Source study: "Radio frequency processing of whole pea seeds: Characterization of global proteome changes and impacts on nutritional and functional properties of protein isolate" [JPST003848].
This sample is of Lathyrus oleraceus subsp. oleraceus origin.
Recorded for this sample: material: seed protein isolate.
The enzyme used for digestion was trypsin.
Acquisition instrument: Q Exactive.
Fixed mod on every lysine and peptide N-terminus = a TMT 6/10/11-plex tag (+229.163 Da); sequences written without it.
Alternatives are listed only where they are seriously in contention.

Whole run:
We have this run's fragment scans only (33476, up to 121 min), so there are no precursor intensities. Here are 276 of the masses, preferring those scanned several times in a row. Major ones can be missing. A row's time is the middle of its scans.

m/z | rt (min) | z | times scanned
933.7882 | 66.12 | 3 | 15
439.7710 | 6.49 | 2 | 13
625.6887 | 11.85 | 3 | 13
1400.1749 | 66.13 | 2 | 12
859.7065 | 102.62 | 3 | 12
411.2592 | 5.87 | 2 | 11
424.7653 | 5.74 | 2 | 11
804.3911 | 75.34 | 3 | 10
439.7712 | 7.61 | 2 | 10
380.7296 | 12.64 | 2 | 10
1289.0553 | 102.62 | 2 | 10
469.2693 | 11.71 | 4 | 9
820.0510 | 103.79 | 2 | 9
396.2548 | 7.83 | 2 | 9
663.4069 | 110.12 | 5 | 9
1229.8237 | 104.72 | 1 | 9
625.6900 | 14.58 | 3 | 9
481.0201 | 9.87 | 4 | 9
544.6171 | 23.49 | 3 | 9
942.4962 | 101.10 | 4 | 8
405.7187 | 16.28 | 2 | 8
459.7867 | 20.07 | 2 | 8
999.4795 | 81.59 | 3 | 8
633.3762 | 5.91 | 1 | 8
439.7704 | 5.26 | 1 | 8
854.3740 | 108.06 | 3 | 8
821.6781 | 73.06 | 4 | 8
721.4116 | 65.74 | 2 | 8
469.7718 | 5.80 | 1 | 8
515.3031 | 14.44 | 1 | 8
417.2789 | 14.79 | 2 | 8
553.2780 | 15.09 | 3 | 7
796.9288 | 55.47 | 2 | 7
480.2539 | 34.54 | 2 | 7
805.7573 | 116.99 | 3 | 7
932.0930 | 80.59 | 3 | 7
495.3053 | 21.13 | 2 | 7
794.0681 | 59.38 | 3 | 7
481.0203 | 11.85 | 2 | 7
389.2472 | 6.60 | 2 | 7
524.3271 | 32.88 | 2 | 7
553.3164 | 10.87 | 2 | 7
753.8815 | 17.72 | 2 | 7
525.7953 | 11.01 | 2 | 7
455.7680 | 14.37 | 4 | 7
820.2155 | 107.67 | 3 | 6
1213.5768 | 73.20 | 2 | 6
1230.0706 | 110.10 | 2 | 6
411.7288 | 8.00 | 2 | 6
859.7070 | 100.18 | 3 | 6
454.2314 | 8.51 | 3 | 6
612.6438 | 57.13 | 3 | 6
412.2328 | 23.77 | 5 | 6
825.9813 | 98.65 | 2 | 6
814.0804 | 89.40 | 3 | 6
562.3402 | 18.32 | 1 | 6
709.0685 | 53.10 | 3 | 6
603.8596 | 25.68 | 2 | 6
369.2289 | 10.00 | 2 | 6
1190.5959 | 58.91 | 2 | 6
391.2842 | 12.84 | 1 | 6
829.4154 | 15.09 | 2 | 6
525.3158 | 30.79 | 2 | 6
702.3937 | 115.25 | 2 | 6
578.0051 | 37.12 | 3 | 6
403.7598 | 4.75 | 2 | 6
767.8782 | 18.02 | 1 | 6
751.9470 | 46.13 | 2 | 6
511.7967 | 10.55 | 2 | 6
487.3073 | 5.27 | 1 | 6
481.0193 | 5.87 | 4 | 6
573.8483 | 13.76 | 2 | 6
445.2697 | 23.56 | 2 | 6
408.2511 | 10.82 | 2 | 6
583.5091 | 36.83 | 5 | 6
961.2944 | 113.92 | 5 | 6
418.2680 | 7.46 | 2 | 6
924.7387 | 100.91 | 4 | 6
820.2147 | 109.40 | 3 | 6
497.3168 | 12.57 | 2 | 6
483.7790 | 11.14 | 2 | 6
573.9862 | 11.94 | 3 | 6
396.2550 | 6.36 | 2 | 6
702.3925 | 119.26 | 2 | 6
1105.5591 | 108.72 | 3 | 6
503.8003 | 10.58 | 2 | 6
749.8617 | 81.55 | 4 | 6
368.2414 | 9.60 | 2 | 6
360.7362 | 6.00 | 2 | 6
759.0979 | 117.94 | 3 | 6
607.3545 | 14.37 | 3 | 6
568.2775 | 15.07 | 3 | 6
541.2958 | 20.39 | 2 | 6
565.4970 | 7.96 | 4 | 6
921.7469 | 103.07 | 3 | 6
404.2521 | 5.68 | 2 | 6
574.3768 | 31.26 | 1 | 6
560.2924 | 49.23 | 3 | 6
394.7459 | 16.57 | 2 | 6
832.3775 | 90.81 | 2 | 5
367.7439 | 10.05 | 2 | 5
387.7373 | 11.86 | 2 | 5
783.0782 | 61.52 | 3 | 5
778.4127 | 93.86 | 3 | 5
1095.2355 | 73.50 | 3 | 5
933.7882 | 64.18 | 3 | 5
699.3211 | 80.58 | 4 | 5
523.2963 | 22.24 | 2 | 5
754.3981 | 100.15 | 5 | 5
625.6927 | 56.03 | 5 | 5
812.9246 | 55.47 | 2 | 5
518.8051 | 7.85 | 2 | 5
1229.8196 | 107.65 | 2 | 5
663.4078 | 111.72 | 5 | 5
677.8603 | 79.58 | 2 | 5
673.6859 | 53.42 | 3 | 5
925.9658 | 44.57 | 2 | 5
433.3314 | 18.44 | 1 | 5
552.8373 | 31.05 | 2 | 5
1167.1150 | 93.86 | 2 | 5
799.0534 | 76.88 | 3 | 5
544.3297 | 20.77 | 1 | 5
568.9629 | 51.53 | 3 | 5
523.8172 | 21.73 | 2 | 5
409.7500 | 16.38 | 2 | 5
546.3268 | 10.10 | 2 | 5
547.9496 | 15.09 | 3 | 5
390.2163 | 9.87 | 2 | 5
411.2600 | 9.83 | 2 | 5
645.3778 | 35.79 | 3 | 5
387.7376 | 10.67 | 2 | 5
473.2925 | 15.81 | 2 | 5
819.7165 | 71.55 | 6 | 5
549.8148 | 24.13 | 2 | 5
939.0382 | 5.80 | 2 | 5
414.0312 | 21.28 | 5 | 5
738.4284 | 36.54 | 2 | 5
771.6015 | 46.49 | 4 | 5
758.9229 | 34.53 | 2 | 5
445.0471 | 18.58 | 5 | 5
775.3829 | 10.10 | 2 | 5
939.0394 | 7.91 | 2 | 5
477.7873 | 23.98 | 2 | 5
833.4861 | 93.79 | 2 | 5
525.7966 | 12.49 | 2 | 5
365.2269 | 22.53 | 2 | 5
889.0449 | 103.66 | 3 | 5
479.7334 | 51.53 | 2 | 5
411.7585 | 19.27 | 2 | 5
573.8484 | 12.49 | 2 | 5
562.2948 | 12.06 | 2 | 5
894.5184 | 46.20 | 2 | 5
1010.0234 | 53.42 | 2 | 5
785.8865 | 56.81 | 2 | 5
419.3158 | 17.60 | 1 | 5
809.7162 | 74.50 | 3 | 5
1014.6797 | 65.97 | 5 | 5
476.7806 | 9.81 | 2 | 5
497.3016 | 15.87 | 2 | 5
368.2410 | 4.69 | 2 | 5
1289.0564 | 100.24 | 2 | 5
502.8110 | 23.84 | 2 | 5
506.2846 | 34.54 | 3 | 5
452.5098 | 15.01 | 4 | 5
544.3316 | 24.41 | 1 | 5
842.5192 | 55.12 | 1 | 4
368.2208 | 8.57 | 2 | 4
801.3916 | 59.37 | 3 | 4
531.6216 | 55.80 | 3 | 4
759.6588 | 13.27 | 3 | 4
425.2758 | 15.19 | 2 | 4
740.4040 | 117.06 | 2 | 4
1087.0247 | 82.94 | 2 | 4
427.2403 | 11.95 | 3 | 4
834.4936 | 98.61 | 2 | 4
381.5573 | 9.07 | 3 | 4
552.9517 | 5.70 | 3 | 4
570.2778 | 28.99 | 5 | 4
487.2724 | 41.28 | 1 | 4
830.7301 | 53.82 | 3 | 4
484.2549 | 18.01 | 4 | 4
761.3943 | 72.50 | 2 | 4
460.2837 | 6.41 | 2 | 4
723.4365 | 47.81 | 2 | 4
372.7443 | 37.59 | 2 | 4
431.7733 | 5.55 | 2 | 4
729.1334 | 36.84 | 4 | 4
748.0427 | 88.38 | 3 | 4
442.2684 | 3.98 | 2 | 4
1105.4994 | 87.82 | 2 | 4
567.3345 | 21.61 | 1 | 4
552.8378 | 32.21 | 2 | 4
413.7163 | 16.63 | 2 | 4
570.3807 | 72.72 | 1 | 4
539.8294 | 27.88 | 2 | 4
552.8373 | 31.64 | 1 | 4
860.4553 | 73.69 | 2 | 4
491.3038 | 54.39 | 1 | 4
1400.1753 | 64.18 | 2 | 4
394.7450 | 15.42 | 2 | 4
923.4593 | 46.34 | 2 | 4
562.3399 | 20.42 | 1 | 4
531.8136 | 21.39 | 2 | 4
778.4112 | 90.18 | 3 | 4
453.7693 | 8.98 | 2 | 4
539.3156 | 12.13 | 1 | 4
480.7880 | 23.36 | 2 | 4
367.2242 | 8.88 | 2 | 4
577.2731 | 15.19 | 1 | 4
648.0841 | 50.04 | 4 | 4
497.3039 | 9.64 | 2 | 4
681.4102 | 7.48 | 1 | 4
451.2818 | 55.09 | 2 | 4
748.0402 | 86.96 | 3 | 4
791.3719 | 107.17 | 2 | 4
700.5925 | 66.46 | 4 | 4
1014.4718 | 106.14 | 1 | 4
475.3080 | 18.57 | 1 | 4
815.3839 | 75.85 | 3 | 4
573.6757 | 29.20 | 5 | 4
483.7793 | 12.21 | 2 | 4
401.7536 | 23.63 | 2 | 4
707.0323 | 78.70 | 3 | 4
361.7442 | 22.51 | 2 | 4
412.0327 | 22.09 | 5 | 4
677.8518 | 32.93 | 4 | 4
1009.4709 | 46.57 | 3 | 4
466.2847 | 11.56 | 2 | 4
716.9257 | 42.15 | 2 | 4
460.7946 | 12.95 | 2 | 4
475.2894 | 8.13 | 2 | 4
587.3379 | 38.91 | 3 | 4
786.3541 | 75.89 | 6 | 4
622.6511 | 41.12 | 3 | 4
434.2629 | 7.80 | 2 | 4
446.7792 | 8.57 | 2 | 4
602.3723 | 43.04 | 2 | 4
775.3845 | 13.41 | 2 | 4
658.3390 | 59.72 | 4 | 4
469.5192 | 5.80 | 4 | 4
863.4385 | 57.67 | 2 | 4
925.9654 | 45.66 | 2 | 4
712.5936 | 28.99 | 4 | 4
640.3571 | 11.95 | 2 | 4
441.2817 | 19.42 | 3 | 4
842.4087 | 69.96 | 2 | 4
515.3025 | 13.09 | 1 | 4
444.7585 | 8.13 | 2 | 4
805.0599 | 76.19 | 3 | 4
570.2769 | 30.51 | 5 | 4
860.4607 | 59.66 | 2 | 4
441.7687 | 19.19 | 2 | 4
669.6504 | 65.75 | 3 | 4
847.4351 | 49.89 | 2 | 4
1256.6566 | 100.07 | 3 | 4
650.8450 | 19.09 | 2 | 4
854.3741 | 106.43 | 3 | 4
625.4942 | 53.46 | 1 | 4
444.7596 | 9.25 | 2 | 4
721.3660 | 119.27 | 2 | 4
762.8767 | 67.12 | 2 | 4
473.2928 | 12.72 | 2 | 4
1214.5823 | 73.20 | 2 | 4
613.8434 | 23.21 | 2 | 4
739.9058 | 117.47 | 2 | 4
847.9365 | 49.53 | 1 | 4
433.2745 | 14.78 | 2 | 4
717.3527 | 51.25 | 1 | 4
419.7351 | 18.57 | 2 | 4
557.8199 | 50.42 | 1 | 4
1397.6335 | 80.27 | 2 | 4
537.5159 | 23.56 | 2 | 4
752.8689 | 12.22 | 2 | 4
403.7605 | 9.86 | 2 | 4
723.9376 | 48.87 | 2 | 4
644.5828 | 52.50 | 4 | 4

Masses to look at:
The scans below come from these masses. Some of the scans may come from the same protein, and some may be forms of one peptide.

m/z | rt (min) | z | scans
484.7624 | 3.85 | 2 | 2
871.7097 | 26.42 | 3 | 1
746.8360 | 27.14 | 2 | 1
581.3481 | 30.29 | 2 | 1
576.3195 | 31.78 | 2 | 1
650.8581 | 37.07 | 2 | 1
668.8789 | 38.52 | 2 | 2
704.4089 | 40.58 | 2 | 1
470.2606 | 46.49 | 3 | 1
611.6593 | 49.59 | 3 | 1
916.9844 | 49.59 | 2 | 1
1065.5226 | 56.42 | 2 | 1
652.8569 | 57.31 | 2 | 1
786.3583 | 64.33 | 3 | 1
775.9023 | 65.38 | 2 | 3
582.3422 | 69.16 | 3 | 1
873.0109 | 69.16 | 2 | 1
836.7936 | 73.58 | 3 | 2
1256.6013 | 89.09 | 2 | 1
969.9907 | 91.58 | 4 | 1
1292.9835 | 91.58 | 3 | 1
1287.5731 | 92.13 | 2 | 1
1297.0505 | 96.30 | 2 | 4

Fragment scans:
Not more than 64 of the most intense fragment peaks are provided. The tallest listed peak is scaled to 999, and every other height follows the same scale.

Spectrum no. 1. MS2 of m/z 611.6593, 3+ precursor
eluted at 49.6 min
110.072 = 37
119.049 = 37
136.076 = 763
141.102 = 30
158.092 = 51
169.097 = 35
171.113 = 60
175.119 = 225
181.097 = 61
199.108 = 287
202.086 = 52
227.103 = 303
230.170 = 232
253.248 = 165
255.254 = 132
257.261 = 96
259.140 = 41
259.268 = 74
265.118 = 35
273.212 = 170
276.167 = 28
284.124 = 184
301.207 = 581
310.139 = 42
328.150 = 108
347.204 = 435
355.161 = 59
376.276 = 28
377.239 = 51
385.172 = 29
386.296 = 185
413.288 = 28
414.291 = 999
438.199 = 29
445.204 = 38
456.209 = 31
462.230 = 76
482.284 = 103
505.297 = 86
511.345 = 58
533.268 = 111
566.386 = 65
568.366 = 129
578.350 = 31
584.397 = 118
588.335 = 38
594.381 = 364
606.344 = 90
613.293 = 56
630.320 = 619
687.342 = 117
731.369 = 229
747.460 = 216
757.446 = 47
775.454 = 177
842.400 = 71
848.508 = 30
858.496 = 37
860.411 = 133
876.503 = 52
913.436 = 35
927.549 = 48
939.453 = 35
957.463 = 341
ID: ALPTYTPETPADATR
Confidence in the match: near certain, 99%
Other candidates: none in contention
From: transketolase (KIW84_066448, A0A9D4WI64)
Ions assigned: b(2) at 414.29, immonium Y at 136.08, y(6) at 630.32, b(1) at 301.21, y(3) at 347.20, b(4)-H2O at 594.38, y(9) at 957.46, internal PE at 227.10, internal PT at 199.11, tag ion at 230.17, y(7) at 731.37, y(1) at 175.12, a(5) at 747.46, a(2) at 386.30, internal PAD at 284.12, b(5) at 775.45, a(1) at 273.21, y(8) at 860.41, y(5) at 533.27, internal TPE at 328.15, y(4) at 462.23, y(8)-H2O at 842.40, internal PT-H2O at 181.10, internal PT-CO at 171.11, internal PADA at 355.16, b(3) at 511.35, y(6)-NH3 at 613.29, b(6) at 876.50, y(1)-NH3 at 158.09, b(5)-H2O at 757.45, internal TPE-H2O at 310.14, y(2)-NH3 at 259.14, y(4)-NH3 at 445.20, b(6)-H2O at 858.50, internal TY at 265.12, y(9)-H2O at 939.45, internal PA at 169.10, internal PADAT at 456.21, internal PA-CO at 141.10, a(6) at 848.51, internal TPAD at 385.17, y(2) at 276.17

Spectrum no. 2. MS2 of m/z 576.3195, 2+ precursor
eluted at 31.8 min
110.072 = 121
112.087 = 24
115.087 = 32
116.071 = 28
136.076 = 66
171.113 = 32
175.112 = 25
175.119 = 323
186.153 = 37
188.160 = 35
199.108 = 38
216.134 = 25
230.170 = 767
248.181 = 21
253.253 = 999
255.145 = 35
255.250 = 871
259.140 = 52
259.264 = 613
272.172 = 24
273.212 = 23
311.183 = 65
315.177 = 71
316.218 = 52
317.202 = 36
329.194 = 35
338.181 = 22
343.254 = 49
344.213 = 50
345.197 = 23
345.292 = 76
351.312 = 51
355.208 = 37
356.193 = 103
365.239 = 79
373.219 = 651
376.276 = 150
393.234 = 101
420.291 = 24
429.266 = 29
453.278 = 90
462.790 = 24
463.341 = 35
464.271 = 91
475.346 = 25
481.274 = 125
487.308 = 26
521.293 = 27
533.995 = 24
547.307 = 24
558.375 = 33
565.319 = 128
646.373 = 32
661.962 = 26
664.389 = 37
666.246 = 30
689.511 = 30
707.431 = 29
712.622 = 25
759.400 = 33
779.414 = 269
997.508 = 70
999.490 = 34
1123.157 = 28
ID: YATVDPTR
Confidence in the match: near certain, 99%
Other candidates: none in contention
From: 1,4-alpha-glucan-branching enzyme 1, chloroplastic/amyloplastic (KIW84_050322, A0A9D4WIV8)
Ions assigned: tag ion at 230.17, y(3) at 373.22, y(1) at 175.12, b(5) at 779.41, b(3) at 565.32, y(3)-NH3 at 356.19, b(1) at 393.23, b(2) at 464.27, a(1) at 365.24, immonium Y at 136.08, y(2)-NH3 at 259.14, b(4) at 664.39, y(3)-H2O at 355.21, y(7) at 759.40, b(4)-H2O at 646.37, immonium R-NH3 at 112.09, b(3)-H2O at 547.31

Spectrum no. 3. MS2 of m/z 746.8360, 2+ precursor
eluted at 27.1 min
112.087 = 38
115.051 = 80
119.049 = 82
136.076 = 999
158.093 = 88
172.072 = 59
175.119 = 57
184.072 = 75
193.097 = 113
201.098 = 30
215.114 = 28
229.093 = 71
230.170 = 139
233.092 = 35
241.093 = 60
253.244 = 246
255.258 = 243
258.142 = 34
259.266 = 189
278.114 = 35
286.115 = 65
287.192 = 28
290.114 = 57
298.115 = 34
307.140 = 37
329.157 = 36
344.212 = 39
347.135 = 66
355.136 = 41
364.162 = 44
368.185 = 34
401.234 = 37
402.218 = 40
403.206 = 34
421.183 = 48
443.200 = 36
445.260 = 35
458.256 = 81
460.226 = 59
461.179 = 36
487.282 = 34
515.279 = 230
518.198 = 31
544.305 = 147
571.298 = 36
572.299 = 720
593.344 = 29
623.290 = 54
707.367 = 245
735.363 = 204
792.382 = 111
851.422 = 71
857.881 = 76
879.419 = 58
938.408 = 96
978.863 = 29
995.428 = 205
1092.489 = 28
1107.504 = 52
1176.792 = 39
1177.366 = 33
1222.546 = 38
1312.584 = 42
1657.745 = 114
ID: GGGGGGYGSGGSSYGS
Confidence in the match: very likely, 90%
Other candidates: none in contention
From: Keratin, type II cytoskeletal 1 (KRT1, P04264, Homo sapiens) (or a close relative), a common contaminant
Ions assigned: immonium Y at 136.08, b(6) at 572.30, a(7) at 707.37, b(5) at 515.28, b(7) at 735.36, a(6) at 544.31, tag ion at 230.17, b(8) at 792.38, b(4) at 458.26, internal GG at 115.05, internal GGGG at 229.09, a(9) at 851.42, internal GGG at 172.07, b(9) at 879.42, b(14)-H2O at 1312.58, b(2) at 344.21, b(3) at 401.23, internal GGY at 278.11, a(5) at 487.28, b(1) at 287.19

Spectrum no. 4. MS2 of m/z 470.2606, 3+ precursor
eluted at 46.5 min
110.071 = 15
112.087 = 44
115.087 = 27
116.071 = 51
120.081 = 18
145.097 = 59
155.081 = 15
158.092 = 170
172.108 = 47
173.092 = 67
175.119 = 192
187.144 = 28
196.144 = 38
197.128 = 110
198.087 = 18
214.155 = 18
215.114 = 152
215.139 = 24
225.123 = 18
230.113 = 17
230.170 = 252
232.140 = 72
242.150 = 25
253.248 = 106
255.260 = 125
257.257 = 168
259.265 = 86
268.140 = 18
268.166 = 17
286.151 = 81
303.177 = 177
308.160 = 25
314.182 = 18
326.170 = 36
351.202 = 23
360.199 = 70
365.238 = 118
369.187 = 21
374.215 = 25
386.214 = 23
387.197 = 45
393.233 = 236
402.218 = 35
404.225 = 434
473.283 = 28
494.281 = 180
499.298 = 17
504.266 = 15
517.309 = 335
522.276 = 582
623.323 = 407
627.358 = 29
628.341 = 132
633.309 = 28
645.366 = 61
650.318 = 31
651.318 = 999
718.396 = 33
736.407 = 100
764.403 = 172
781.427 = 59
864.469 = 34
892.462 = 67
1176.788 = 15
ID: YEELQITAGR
Confidence in the match: near certain, 99%
Other candidates: none in contention
From: Keratin, type II cytoskeletal 1 (KRT1, P04264, Homo sapiens) (or a close relative), a common contaminant
Ions assigned: b(3) at 651.32, b(2) at 522.28, y(4) at 404.23, a(3) at 623.32, y(5) at 517.31, tag ion at 230.17, b(1) at 393.23, y(1) at 175.12, a(2) at 494.28, y(3) at 303.18, b(4) at 764.40, y(1)-NH3 at 158.09, y(2)-NH3 at 215.11, y(6)-NH3 at 628.34, a(1) at 365.24, internal IT-H2O at 197.13, a(4) at 736.41, y(3)-NH3 at 286.15, y(2) at 232.14, internal TA at 173.09, b(5) at 892.46, y(6) at 645.37, internal TA-CO at 145.10, y(4)-NH3 at 387.20, immonium R-NH3 at 112.09, a(5) at 864.47, y(6)-H2O at 627.36, internal IT-CO at 187.14, b(3)-H2O at 633.31, internal LQ at 242.15, internal IT at 215.14, y(4)-H2O at 386.21, y(6)-H2O²⁺ at 314.18, internal LQ-CO at 214.16, y(5)-H2O at 499.30, internal TAG at 230.11, internal TA-H2O at 155.08, b(2)-H2O at 504.27

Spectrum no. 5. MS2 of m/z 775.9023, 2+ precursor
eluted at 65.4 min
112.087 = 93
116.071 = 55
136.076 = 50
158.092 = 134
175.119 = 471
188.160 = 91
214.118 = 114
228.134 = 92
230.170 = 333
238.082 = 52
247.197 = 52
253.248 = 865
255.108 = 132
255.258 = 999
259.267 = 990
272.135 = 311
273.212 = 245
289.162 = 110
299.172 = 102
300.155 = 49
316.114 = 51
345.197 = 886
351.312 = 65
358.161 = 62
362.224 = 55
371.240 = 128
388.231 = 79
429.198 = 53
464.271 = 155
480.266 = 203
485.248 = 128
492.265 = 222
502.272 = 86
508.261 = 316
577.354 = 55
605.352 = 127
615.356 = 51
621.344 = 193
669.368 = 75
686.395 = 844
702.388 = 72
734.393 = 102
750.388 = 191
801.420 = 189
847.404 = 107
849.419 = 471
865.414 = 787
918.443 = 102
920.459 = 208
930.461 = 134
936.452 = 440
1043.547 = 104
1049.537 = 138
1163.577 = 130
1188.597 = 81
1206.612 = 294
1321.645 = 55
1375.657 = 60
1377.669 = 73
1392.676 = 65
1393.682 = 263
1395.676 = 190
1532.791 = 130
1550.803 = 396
ID: DYLEDALNVNR
Confidence in the match: likely, 75%
Other candidates: none in contention
Ions assigned: b(1) at 345.20, y(6) at 686.40, b(5) at 865.41, y(1) at 175.12, b(6) at 936.45, prec at 1550.80, tag ion at 230.17, b(2) at 508.26, y(2)-NH3 at 272.14, y(10) at 1206.61, a(2) at 480.27, b(3) at 621.34, b(4) at 750.39, y(7) at 801.42, b(7) at 1049.54, y(8) at 930.46, y(1)-NH3 at 158.09, b(8) at 1163.58, y(4)-NH3 at 485.25, internal NV at 214.12, y(2) at 289.16, b(5)-H2O at 847.40, y(9) at 1043.55, internal ALN at 299.17, b(6)-H2O at 918.44, immonium R-NH3 at 112.09, internal LN at 228.13, y(4) at 502.27, y(10)-H2O at 1188.60, y(3) at 388.23, y(6)-NH3 at 669.37, internal LED at 358.16, internal LEDA at 429.20, internal EDA at 316.11, y(5) at 615.36, immonium Y at 136.08, internal DAL at 300.16

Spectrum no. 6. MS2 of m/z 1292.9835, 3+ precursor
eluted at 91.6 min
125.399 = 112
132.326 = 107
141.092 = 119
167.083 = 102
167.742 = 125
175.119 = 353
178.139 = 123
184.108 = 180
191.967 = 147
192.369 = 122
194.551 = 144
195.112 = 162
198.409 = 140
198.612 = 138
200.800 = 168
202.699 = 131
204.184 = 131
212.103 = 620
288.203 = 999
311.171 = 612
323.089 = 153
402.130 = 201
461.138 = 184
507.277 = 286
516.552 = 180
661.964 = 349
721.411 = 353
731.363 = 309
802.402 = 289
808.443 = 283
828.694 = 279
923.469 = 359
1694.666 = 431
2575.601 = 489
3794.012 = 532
ID: GGYTISDNSSNNEPNVILIGTGSELEIAAAAADDLR
Confidence in the match: toss-up, 60%
Other candidates: none in contention
From: transketolase (KIW84_066448, A0A9D4WI64), if the peptide is right
Ions assigned: y(2) at 288.20, internal PNV at 311.17, b(7) at 923.47, b(5) at 721.41, y(1) at 175.12, y(7) at 731.36, y(8) at 802.40, b(3) at 507.28, b(6) at 808.44

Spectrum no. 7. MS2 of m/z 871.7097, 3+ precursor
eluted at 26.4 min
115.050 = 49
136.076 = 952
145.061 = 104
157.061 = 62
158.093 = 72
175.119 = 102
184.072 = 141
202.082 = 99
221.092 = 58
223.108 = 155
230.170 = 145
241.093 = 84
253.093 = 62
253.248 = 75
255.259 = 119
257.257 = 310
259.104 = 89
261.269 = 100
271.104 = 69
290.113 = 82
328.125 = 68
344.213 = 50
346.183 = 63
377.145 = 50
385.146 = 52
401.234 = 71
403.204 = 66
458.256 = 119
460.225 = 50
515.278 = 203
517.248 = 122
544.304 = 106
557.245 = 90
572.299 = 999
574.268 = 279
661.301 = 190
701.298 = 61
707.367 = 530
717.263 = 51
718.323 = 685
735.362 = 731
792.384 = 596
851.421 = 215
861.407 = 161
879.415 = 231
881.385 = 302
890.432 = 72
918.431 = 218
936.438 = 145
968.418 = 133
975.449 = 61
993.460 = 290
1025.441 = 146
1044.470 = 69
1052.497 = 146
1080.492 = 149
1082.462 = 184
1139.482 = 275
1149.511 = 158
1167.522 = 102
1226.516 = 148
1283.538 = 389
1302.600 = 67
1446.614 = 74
Relative to scan 3, the neutral mass is about 1120.45 Da heavier. Recurring here: that scan's b(2), b(3), b(4), b(5), b(6), b(7), b(8) and b(9).
ID: GGGGGGYGSGGSSYGSGGGSYGSGGGGGGGR
Confidence in the match: near certain, 99%
Other candidates: none in contention
From: Keratin, type II cytoskeletal 1 (KRT1, P04264, Homo sapiens) (or a close relative), a common contaminant
Ions assigned: b(6) at 572.30, immonium Y at 136.08, b(7) at 735.36, y(10) at 718.32, b(8) at 792.38, a(7) at 707.37, y(17) at 1283.54, y(11) at 881.39, b(11) at 993.46, y(8) at 574.27, y(15) at 1139.48, b(9) at 879.42, b(10)-H2O at 918.43, a(9) at 851.42, b(5) at 515.28, y(9) at 661.30, y(14) at 1082.46, b(9)-H2O at 861.41, b(13)-H2O at 1149.51, b(12) at 1080.49, y(16) at 1226.52, a(12) at 1052.50, y(13) at 1025.44, b(10) at 936.44, tag ion at 230.17, internal GSG-H2O at 184.07, y(12) at 968.42, y(7) at 517.25, b(4) at 458.26, a(6) at 544.30, internal GS at 145.06, y(1) at 175.12, b(13) at 1167.52, internal GSG at 202.08, y(8)-NH3 at 557.25, internal GSGG at 259.10, y(1)-NH3 at 158.09, b(3) at 401.23, y(5) at 403.20, y(4) at 346.18, y(10)-NH3 at 701.30, b(11)-H2O at 975.45, internal GY at 221.09, b(2) at 344.21, y(6) at 460.23, internal GG at 115.05

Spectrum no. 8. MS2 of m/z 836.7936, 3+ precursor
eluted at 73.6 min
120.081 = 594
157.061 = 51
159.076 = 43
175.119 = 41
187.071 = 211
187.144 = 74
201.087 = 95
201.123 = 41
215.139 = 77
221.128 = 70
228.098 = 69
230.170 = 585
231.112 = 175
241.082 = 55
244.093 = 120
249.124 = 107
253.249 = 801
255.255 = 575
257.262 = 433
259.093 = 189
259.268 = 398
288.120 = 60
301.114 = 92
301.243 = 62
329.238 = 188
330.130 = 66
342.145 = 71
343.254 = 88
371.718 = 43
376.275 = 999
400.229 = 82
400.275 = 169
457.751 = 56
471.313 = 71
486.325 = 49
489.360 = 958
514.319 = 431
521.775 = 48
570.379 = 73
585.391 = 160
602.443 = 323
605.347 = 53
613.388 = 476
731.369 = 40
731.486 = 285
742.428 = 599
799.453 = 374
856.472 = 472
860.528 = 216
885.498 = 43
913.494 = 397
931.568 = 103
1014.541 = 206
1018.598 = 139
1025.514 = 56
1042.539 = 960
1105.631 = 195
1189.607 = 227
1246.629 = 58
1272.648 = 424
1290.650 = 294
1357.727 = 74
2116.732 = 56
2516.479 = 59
ID: VANVEGGGEFTISSAEEIIK
Confidence in the match: near certain, 99%
Other candidates: none in contention
From: Glutaredoxin-dependent peroxiredoxin (KIW84_011122, A0A9D4YLS3)
Ions assigned: y(1) at 376.28, b(9) at 1042.54, y(2) at 489.36, b(5) at 742.43, immonium F at 120.08, tag ion at 230.17, b(4) at 613.39, b(7) at 856.47, b(3) at 514.32, b(11)-H2O at 1272.65, b(8) at 913.49, b(6) at 799.45, y(3) at 602.44, b(11) at 1290.65, y(4) at 731.49, b(10) at 1189.61, y(5) at 860.53, internal EG at 187.07, a(9) at 1014.54, y(8) at 1105.63, internal EE at 259.09, b(1) at 329.24, internal FT-H2O at 231.11, b(2) at 400.28, a(4) at 585.39, y(7) at 1018.60, internal EGG at 244.09, internal FT at 249.12, y(6) at 931.57, internal AE at 201.09, internal EGGG at 301.11, internal TI at 215.14, internal TI-CO at 187.14, internal FT-CO at 221.13, internal AEE at 330.13, a(1) at 301.24, internal SAE at 288.12, b(9)-NH3 at 1025.51, internal EE-H2O at 241.08, a(3) at 486.33, internal SA at 159.08, a(8) at 885.50, internal IS at 201.12

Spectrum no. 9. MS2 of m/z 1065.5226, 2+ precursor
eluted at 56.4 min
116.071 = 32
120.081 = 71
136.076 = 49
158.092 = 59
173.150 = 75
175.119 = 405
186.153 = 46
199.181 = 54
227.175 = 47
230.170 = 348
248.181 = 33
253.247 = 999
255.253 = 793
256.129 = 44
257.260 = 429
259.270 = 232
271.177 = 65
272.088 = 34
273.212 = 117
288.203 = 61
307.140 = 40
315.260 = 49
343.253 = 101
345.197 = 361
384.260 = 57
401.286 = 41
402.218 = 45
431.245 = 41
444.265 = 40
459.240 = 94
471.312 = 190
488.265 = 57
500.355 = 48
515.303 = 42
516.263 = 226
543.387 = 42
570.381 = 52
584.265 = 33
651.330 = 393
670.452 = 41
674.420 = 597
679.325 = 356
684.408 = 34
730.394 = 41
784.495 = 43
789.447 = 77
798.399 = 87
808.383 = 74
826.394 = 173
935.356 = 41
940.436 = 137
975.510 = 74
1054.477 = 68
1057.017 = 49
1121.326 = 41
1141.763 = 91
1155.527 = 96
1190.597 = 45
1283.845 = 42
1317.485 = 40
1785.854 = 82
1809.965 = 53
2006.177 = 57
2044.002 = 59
ID: DGGGYFNNTGEDSSVLLR
Confidence in the match: near certain, 99%
Other candidates: none in contention
From: Spermatogenesis-associated protein 20-like TRX domain-containing protein (KIW84_031038, A0A9D4XUR5)
Ions assigned: y(6) at 674.42, y(1) at 175.12, a(5) at 651.33, b(1) at 345.20, b(5) at 679.33, tag ion at 230.17, b(4) at 516.26, b(6) at 826.39, b(7) at 940.44, b(9) at 1155.53, b(3) at 459.24, a(6) at 798.40, y(17) at 1785.85, y(7) at 789.45, b(6)-H2O at 808.38, y(9) at 975.51, immonium F at 120.08, b(8) at 1054.48, y(2)-NH3 at 271.18, y(2) at 288.20, y(1)-NH3 at 158.09, y(3)-NH3 at 384.26, a(4) at 488.27, internal LL-CO at 199.18, immonium Y at 136.08, y(4) at 500.36, internal LL at 227.18, b(2) at 402.22, y(11) at 1190.60, a(3) at 431.25, y(3) at 401.29

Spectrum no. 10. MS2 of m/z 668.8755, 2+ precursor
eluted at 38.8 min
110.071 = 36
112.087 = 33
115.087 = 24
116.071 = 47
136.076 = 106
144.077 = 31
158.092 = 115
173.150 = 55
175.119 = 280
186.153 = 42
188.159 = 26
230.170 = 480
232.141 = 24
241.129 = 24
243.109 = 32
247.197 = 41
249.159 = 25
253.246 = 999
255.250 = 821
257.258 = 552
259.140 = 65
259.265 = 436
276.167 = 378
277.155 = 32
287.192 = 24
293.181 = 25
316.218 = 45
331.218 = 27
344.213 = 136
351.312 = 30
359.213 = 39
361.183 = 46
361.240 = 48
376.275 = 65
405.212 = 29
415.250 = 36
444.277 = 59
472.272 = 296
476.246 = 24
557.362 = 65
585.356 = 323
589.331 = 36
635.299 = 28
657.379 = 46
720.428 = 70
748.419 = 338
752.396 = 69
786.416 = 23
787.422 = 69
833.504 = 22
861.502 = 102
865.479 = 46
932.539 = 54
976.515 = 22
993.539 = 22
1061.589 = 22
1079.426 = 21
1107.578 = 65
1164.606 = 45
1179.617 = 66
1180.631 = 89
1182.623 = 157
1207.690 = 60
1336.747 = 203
ID: NQLYIAETR
Confidence in the match: near certain, 99%
Other candidates: none in contention
From: Spermatogenesis-associated protein 20-like TRX domain-containing protein (KIW84_031038, A0A9D4XUR5)
Ions assigned: tag ion at 230.17, y(2) at 276.17, b(4) at 748.42, b(3) at 585.36, b(2) at 472.27, y(1) at 175.12, prec at 1336.75, b(1) at 344.21, y(1)-NH3 at 158.09, immonium Y at 136.08, b(5) at 861.50, a(4) at 720.43, y(6) at 752.40, y(2)-NH3 at 259.14, a(3) at 557.36, a(2) at 444.28, b(6) at 932.54, y(7) at 865.48, a(1) at 316.22, y(5) at 589.33, immonium R-NH3 at 112.09, y(3) at 405.21, y(4) at 476.25, b(7) at 1061.59, a(5) at 833.50, y(8)-NH3 at 976.52, y(8) at 993.54

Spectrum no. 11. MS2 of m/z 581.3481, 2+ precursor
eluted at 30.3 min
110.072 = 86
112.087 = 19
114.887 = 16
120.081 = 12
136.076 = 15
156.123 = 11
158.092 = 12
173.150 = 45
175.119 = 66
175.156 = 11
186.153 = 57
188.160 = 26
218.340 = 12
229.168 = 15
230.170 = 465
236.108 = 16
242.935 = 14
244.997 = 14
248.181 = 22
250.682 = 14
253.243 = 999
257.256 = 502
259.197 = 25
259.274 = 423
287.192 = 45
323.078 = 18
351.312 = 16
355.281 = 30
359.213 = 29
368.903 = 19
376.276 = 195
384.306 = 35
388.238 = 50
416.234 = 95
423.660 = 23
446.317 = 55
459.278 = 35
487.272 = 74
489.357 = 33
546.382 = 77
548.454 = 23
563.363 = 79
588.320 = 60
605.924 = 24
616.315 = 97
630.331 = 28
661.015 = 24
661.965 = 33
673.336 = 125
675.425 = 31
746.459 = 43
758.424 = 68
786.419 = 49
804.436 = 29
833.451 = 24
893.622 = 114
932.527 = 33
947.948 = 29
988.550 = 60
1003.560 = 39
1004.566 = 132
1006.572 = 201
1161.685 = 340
ID: GEAEGIK
Confidence in the match: near certain, 99%
Other candidates: none in contention
From: Spermatogenesis-associated protein 20-like TRX domain-containing protein (KIW84_031038, A0A9D4XUR5)
Ions assigned: tag ion at 230.17, prec at 1161.69, y(1) at 376.28, b(5) at 673.34, b(4) at 616.32, b(2) at 416.23, y(3) at 546.38, b(3) at 487.27, a(6) at 758.42, a(4) at 588.32, a(2) at 388.24, b(6) at 786.42, b(1) at 287.19, y(5) at 746.46, a(3) at 459.28, y(2) at 489.36, y(4) at 675.43, a(1) at 259.20

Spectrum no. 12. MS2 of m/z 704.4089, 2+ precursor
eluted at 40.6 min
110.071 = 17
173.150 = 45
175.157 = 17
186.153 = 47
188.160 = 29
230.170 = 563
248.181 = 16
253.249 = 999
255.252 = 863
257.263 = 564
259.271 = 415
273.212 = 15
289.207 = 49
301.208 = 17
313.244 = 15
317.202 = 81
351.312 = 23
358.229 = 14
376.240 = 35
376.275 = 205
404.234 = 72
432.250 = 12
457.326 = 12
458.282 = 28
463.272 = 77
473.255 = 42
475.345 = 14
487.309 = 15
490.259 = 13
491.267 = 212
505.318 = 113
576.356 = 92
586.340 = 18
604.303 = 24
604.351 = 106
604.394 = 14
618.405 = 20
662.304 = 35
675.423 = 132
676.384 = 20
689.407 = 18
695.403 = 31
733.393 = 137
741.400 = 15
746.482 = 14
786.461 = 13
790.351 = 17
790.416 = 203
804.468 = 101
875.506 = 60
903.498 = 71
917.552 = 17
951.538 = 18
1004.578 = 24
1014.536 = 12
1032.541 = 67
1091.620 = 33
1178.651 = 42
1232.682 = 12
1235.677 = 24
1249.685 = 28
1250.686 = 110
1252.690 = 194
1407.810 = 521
ID: SSSIEGIEK
Confidence in the match: near certain, 99%
Other candidates: none in contention
From: T-complex protein 1 subunit gamma (KIW84_013250, A0A9D5BJK4)
Ions assigned: tag ion at 230.17, prec at 1407.81, b(3) at 491.27, y(1) at 376.28, b(6) at 790.42, b(5) at 733.39, y(4) at 675.42, y(2) at 505.32, b(4) at 604.35, y(5) at 804.47, a(4) at 576.36, b(1) at 317.20, a(3) at 463.27, b(2) at 404.23, b(7) at 903.50, b(8) at 1032.54, a(7) at 875.51, a(1) at 289.21, b(3)-H2O at 473.26, a(2) at 376.24, y(8) at 1091.62, prec-H2O²⁺ at 695.40, y(7) at 1004.58, y(3) at 618.41, b(4)-H2O at 586.34, y(6) at 917.55, y(2)-H2O at 487.31, y(5)-H2O at 786.46, b(8)-H2O at 1014.54

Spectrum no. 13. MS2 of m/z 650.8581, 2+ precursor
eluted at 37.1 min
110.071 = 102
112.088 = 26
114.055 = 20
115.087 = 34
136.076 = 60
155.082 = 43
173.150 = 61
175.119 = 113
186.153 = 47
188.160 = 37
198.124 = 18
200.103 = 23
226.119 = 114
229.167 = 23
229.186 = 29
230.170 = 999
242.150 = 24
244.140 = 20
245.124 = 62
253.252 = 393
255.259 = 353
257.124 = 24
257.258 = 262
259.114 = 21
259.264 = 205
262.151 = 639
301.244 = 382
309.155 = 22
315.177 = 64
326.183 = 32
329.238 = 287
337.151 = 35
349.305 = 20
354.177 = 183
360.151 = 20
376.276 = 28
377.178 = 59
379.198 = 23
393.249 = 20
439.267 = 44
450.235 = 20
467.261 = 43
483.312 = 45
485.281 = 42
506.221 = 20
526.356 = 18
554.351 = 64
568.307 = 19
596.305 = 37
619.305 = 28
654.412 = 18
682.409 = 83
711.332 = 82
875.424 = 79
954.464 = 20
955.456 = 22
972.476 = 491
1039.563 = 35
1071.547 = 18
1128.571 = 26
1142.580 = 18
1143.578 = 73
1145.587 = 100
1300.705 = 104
ID: VPGAQLEDSR
Confidence in the match: near certain, 99%
Other candidates: none in contention
From: T-complex protein 1 subunit gamma (KIW84_013250, A0A9D5BJK4)
Ions assigned: tag ion at 230.17, y(2) at 262.15, y(9) at 972.48, a(1) at 301.24, b(1) at 329.24, internal PGAQ at 354.18, internal PGA at 226.12, y(1) at 175.12, prec at 1300.71, b(5) at 682.41, y(8) at 875.42, b(4) at 554.35, y(2)-NH3 at 245.12, y(3) at 377.18, b(3) at 483.31, internal PGAQL at 467.26, internal PGAQLE at 596.31, b(8) at 1039.56, y(5) at 619.31, immonium R-NH3 at 112.09, internal GAQ at 257.12, y(9)-NH3 at 955.46, y(4) at 506.22, y(3)-NH3 at 360.15, y(9)-H2O at 954.46, y(2)-H2O at 244.14, a(5) at 654.41, a(4) at 526.36

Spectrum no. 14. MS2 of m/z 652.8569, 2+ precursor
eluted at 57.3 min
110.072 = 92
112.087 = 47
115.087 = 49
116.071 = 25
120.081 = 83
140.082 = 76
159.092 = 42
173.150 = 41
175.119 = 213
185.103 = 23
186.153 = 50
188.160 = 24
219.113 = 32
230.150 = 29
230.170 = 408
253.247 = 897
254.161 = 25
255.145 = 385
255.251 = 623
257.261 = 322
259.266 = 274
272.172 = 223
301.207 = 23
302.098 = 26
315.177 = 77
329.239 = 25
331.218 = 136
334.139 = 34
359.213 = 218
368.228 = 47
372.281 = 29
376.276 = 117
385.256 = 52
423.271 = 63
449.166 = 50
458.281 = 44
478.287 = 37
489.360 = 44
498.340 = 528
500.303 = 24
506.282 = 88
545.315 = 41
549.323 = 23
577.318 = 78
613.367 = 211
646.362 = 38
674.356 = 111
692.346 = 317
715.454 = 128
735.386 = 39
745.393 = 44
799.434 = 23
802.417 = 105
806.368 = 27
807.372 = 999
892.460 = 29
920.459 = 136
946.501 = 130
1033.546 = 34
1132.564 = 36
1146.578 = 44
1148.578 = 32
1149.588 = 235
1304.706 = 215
ID: EFADDILPR
Confidence in the match: near certain, 99%
Other candidates: none in contention
From: 1,4-alpha-glucan-branching enzyme 1, chloroplastic/amyloplastic (KIW84_050322, A0A9D4WIV8)
Ions assigned: b(5) at 807.37, y(4) at 498.34, tag ion at 230.17, y(2)-NH3 at 255.15, b(4) at 692.35, y(2) at 272.17, b(1) at 359.21, prec at 1304.71, y(1) at 175.12, y(5) at 613.37, a(1) at 331.22, b(6) at 920.46, y(8) at 946.50, b(2) at 506.28, immonium F at 120.08, b(3) at 577.32, y(3) at 385.26, internal FADD at 449.17, immonium R-NH3 at 112.09, y(3)-NH3 at 368.23, a(2) at 478.29, internal FAD at 334.14, b(7) at 1033.55, internal FA at 219.11, a(6) at 892.46, internal ADD at 302.10, y(2)-H2O at 254.16, a(3) at 549.32, y(7) at 799.43
Likely also present: VESEAGLTETWNPNHPELK/4 at m/z 653.09, with y(1) at 376.28, b(2) at 458.28, y(2) at 489.36, b(3) at 545.32, b(4) at 674.36, y(4) at 715.45, b(5) at 745.39, b(6) at 802.42

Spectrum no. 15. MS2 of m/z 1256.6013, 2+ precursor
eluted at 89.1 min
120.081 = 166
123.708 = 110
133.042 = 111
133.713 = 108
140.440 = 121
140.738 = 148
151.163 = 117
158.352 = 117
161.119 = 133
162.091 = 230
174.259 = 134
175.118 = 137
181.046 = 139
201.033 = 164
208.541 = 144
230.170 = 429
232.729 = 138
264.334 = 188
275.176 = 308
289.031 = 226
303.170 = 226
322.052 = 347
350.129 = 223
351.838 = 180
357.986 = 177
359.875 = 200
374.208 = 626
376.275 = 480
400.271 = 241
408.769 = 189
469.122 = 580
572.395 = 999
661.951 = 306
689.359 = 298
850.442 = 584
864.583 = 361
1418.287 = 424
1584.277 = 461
ID: unidentified

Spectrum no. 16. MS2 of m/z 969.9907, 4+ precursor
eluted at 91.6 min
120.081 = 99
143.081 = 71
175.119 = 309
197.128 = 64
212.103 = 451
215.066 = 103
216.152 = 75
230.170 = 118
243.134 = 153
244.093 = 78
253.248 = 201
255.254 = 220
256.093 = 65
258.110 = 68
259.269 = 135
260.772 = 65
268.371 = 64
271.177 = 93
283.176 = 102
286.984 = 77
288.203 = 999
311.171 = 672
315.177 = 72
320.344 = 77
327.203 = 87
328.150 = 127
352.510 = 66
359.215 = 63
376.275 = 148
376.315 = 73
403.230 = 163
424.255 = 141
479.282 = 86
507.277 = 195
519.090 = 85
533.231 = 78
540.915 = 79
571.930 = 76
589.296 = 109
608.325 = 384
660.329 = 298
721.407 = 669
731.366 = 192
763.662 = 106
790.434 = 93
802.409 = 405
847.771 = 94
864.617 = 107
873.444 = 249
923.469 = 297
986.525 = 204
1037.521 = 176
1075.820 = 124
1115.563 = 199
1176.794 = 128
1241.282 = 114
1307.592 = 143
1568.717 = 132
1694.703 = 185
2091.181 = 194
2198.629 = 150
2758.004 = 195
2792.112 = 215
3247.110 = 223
ID: GGYTISDNSSNNEPNVILIGTGSELEIAAAAADDLR
Confidence in the match: very likely, 90%
Other candidates: none in contention
From: transketolase (KIW84_066448, A0A9D4WI64)
Ions assigned: y(2) at 288.20, internal PNV at 311.17, b(5) at 721.41, internal PN at 212.10, y(8) at 802.41, b(4) at 608.33, y(1) at 175.12, y(6) at 660.33, b(7) at 923.47, y(9) at 873.44, y(10) at 986.53, y(11) at 1115.56, b(3) at 507.28, y(7) at 731.37, b(8) at 1037.52, y(3) at 403.23, internal EL at 243.13, b(11)-H2O at 1307.59, internal PNVI at 424.26, b(13) at 1568.72, tag ion at 230.17, y(5) at 589.30, y(2)-NH3 at 271.18, b(6)-H2O at 790.43, internal NVI at 327.20, a(3) at 479.28, internal NE at 244.09, internal AA at 143.08, internal AAD at 258.11

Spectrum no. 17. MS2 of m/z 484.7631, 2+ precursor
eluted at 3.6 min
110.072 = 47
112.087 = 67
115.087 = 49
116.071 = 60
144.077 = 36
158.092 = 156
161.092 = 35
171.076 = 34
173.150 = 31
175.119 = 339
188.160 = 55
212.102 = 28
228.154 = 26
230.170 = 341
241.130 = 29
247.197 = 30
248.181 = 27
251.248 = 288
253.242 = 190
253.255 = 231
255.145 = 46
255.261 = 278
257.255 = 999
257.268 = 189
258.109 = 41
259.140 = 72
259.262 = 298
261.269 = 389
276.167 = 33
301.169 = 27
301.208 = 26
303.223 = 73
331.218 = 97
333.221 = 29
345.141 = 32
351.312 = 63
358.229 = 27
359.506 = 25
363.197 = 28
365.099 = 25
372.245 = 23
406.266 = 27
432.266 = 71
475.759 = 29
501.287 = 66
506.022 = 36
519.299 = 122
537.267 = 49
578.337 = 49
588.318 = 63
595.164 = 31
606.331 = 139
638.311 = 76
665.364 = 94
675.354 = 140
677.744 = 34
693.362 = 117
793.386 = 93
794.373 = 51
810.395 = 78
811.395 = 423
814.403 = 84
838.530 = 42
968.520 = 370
ID: TTSSSTR
Confidence in the match: near certain, 99%
Other candidates: none in contention
From: Keratin, type II cytoskeletal 1 (KRT1, P04264, Homo sapiens) (or a close relative), a common contaminant
Ions assigned: prec at 968.52, tag ion at 230.17, y(1) at 175.12, y(1)-NH3 at 158.09, b(5)-H2O at 675.35, b(4) at 606.33, b(3) at 519.30, b(5) at 693.36, b(1) at 331.22, a(5) at 665.36, y(6) at 638.31, a(1) at 303.22, y(2)-NH3 at 259.14, b(2) at 432.27, immonium R-NH3 at 112.09, b(3)-H2O at 501.29, b(4)-H2O at 588.32, a(4) at 578.34, y(5) at 537.27, y(2) at 276.17, prec-H2O²⁺ at 475.76, y(3) at 363.20

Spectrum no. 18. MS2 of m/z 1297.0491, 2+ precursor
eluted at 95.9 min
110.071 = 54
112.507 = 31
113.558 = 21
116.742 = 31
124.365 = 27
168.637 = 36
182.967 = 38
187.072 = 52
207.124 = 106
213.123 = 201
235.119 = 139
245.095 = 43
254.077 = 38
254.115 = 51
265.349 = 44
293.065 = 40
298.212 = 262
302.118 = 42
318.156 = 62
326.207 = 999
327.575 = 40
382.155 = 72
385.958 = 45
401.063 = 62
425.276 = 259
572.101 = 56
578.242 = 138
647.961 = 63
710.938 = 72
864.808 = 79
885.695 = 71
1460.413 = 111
ID: no confident match

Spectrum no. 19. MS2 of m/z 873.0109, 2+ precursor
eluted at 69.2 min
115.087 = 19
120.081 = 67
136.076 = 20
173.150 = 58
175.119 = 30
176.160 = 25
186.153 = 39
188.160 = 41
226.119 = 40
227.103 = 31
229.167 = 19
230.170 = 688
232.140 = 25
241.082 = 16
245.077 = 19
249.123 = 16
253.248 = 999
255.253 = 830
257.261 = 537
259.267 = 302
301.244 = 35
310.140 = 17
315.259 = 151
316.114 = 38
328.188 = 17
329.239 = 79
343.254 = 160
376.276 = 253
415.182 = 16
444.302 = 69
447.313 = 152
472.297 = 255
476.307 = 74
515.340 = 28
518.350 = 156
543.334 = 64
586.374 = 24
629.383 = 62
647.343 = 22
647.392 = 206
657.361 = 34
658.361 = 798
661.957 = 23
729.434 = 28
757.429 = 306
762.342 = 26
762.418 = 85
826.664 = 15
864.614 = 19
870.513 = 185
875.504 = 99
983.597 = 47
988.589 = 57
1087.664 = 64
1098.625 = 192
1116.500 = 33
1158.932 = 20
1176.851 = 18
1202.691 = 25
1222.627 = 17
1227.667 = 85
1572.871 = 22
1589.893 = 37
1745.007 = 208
ID: LEADVLLDEAAK
Confidence in the match: near certain, 99%
Other candidates: none in contention
From: Protein DJ-1 B (KIW84_056706, A0A9D4X3Y5)
Ions assigned: b(4) at 658.36, tag ion at 230.17, b(5) at 757.43, b(2) at 472.30, y(1) at 376.28, prec at 1745.01, y(4) at 647.39, b(8) at 1098.63, b(6) at 870.51, b(1) at 343.25, y(3) at 518.35, y(2) at 447.31, a(1) at 315.26, y(6) at 875.50, b(9) at 1227.67, y(5) at 762.42, a(2) at 444.30, b(3) at 543.33, y(8) at 1087.66, y(4)-H2O at 629.38, y(7) at 988.59, b(7) at 983.60, internal EAD at 316.11, a(5) at 729.43, a(3) at 515.34, y(9) at 1202.69, internal DE at 245.08, internal DVL at 328.19, internal EADV at 415.18

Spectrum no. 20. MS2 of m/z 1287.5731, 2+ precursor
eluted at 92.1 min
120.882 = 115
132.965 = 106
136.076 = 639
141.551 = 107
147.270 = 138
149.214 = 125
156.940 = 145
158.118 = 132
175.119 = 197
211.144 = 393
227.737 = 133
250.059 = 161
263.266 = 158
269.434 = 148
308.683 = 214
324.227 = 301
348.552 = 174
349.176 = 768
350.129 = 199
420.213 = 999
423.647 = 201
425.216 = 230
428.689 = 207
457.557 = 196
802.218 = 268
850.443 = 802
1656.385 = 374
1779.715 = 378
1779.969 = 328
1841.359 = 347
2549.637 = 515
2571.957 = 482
ID: unassigned

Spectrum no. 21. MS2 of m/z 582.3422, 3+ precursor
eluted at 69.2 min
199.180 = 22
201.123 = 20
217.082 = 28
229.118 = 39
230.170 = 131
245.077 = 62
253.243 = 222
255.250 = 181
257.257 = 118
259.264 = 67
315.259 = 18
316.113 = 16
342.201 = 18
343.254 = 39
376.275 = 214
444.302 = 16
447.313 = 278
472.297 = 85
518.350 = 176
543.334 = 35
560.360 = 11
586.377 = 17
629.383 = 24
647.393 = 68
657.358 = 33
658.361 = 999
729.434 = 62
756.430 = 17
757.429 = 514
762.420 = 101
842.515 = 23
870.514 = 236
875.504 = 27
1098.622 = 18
Same neutral mass as scan 19, at another charge and at about the same time. The peaks in common include that scan's b(6), b(8), y(1), y(2), y(3), y(4), y(5) and y(6).
ID: LEADVLLDEAAK
Confidence in the match: near certain, 99%
Other candidates: none in contention
From: Protein DJ-1 B (KIW84_056706, A0A9D4X3Y5)
Ions assigned: b(4) at 658.36, b(5) at 757.43, y(2) at 447.31, b(6) at 870.51, y(1) at 376.28, y(3) at 518.35, tag ion at 230.17, y(5) at 762.42, b(2) at 472.30, y(4) at 647.39, internal DE at 245.08, a(5) at 729.43, internal LD at 229.12, b(1) at 343.25, b(3) at 543.33, internal DE-CO at 217.08, y(6) at 875.50, y(4)-H2O at 629.38, a(6) at 842.52, internal LD-CO at 201.12, b(8) at 1098.62, internal LLD at 342.20, a(1) at 315.26, internal EAD at 316.11, a(2) at 444.30

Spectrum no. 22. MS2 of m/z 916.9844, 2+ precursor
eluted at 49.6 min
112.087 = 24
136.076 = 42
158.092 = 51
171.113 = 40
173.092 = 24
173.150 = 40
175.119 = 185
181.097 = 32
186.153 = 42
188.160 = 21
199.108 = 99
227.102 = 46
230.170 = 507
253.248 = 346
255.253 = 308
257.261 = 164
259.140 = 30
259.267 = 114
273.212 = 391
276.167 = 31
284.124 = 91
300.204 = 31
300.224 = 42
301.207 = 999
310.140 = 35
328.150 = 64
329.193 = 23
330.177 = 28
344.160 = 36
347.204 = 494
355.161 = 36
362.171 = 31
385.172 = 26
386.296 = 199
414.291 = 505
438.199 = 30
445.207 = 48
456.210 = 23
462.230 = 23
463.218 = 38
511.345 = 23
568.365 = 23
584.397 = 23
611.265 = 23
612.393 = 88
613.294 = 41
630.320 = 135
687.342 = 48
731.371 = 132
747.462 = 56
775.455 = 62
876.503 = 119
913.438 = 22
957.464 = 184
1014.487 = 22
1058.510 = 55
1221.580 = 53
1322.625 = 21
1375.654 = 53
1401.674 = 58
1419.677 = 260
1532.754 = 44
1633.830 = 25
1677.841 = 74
The same neutral mass as scan 1, at another charge and at about the same time. The peaks in common include scan 1's b(6), y(1), y(2), y(3), y(4), y(6), y(7) and y(9).
ID: ALPTYTPETPADATR
Confidence in the match: near certain, 99%
Other candidates: none in contention
From: transketolase (KIW84_066448, A0A9D4WI64)
Ions assigned: b(1) at 301.21, tag ion at 230.17, b(2) at 414.29, y(3) at 347.20, a(1) at 273.21, y(13) at 1419.68, a(2) at 386.30, y(1) at 175.12, y(9) at 957.46, y(6) at 630.32, y(7) at 731.37, b(6) at 876.50, internal PT at 199.11, internal PAD at 284.12, b(4) at 612.39, internal TPE at 328.15, b(5) at 775.46, y(13)-H2O at 1401.67, a(5) at 747.46, y(10) at 1058.51, y(11) at 1221.58, y(1)-NH3 at 158.09, y(4)-NH3 at 445.21, internal PE at 227.10, y(14) at 1532.75, immonium Y at 136.08, y(6)-NH3 at 613.29, internal PT-CO at 171.11, internal PTYT at 463.22, internal PTY-H2O at 344.16, internal PADA at 355.16, internal TPE-H2O at 310.14, internal PT-H2O at 181.10, internal PTY at 362.17, y(2) at 276.17, y(2)-NH3 at 259.14, y(3)-NH3 at 330.18, internal TPAD at 385.17, internal AT at 173.09, immonium R-NH3 at 112.09, internal PADAT at 456.21, internal PETPAD at 611.27, a(4) at 584.40, y(3)-H2O at 329.19, y(4) at 462.23, b(3) at 511.35, y(12) at 1322.63

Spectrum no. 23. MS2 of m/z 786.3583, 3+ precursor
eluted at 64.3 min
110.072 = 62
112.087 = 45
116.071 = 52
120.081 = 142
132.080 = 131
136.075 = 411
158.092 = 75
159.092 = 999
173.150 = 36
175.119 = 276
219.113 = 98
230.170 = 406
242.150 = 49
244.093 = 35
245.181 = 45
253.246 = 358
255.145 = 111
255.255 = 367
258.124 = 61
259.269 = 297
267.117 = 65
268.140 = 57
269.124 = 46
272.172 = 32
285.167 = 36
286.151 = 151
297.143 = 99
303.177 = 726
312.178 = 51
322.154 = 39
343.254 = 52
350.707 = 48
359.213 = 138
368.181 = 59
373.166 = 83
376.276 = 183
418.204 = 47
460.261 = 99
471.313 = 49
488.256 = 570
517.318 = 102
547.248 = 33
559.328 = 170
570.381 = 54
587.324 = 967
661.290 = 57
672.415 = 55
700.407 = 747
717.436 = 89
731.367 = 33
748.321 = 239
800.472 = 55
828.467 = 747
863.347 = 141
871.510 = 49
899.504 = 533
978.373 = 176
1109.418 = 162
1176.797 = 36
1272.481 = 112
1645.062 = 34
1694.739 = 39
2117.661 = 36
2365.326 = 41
ID: EEVLQAWYMDDSNEDQR
Confidence in the match: near certain, 99%
Other candidates: none in contention
From: Acireductone dioxygenase (KIW84_065540, A0A9D4WFT0)
Ions assigned: immonium W at 159.09, b(3) at 587.32, b(5) at 828.47, b(4) at 700.41, y(2) at 303.18, b(2) at 488.26, b(6) at 899.50, immonium Y at 136.08, tag ion at 230.17, y(1) at 175.12, y(6) at 748.32, y(8) at 978.37, a(3) at 559.33, y(9) at 1109.42, y(2)-NH3 at 286.15, y(7) at 863.35, b(1) at 359.21, y(10) at 1272.48, a(2) at 460.26, y(1)-NH3 at 158.09, internal AW at 258.12, y(5) at 661.29, a(5) at 800.47, a(4) at 672.42, internal LQ at 242.15, a(6) at 871.51, y(3) at 418.20, immonium R-NH3 at 112.09, y(2)-H2O at 285.17, internal NE at 244.09, y(4) at 547.25

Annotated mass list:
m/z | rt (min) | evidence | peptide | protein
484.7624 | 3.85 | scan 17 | TTSSSTR | KRT1 of Homo sapiens (or a close relative), a contaminant
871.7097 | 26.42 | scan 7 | GGGGGGYGSGGSSYGSGGGSYGSGGGGGGGR | KRT1 of Homo sapiens (or a close relative), a contaminant
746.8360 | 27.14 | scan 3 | GGGGGGYGSGGSSYGS | KRT1 of Homo sapiens (or a close relative), a contaminant
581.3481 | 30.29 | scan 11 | GEAEGIK | Spermatogenesis-associated protein 20-like TRX domain-containing protein (A0A9D4XUR5)
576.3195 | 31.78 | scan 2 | YATVDPTR | 1,4-alpha-glucan-branching enzyme 1, chloroplastic/amyloplastic (A0A9D4WIV8)
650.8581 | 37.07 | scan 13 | VPGAQLEDSR | T-complex protein 1 subunit gamma (A0A9D5BJK4)
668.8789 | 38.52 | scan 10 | NQLYIAETR | Spermatogenesis-associated protein 20-like TRX domain-containing protein (A0A9D4XUR5)
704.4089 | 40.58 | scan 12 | SSSIEGIEK | T-complex protein 1 subunit gamma (A0A9D5BJK4)
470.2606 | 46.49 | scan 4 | YEELQITAGR | KRT1 of Homo sapiens (or a close relative), a contaminant
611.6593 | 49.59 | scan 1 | ALPTYTPETPADATR | transketolase (A0A9D4WI64)
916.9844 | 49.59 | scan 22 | ALPTYTPETPADATR | transketolase (A0A9D4WI64)
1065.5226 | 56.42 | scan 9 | DGGGYFNNTGEDSSVLLR | Spermatogenesis-associated protein 20-like TRX domain-containing protein (A0A9D4XUR5)
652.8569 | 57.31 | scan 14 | EFADDILPR | 1,4-alpha-glucan-branching enzyme 1, chloroplastic/amyloplastic (A0A9D4WIV8)
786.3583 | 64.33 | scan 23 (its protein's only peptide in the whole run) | EEVLQAWYMDDSNEDQR | Acireductone dioxygenase (A0A9D4WFT0) (rests on one peptide)
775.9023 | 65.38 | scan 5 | DYLEDALNVNR (uncertain) | -
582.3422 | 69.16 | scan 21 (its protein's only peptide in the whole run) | LEADVLLDEAAK | Protein DJ-1 B (A0A9D4X3Y5) (rests on one peptide)
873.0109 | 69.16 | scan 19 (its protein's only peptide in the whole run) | LEADVLLDEAAK | Protein DJ-1 B (A0A9D4X3Y5) (rests on one peptide)
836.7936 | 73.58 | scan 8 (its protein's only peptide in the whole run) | VANVEGGGEFTISSAEEIIK | Glutaredoxin-dependent peroxiredoxin (A0A9D4YLS3) (rests on one peptide)
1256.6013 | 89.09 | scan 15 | unassigned | -
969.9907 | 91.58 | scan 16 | GGYTISDNSSNNEPNVILIGTGSELEIAAAAADDLR | transketolase (A0A9D4WI64)
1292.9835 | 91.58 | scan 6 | GGYTISDNSSNNEPNVILIGTGSELEIAAAAADDLR (uncertain) | transketolase (A0A9D4WI64), if the peptide is right
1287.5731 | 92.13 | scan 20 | unassigned | -
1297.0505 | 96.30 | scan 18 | unassigned | -

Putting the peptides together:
- Scans 1, 16 and 22: 2 peptides of transketolase (KIW84_066448, A0A9D4WI64). These scans cover residues 415-429 and 610-645 of its 739 residues. Scan 6 may belong here too.
- Scans 2 and 14: 2 peptides of 1,4-alpha-glucan-branching enzyme 1, chloroplastic/amyloplastic (KIW84_050322, A0A9D4WIV8). These scans cover residues 225-232 and 284-292 of its 849 residues.
- Scans 3, 4, 7 and 17: 4 peptides of Keratin, type II cytoskeletal 1 (KRT1, P04264, Homo sapiens), a common contaminant. These scans cover residues 31-37, 377-386 and 519-549 of its 644 residues.
- Scans 9, 10 and 11: 3 peptides of Spermatogenesis-associated protein 20-like TRX domain-containing protein (KIW84_031038, A0A9D4XUR5). These scans cover residues 510-516, 542-550 and 608-625 of its 792 residues.
- Scans 12 and 13: 2 peptides of T-complex protein 1 subunit gamma (KIW84_013250, A0A9D5BJK4). These scans cover residues 285-294 and 508-516 of its 637 residues.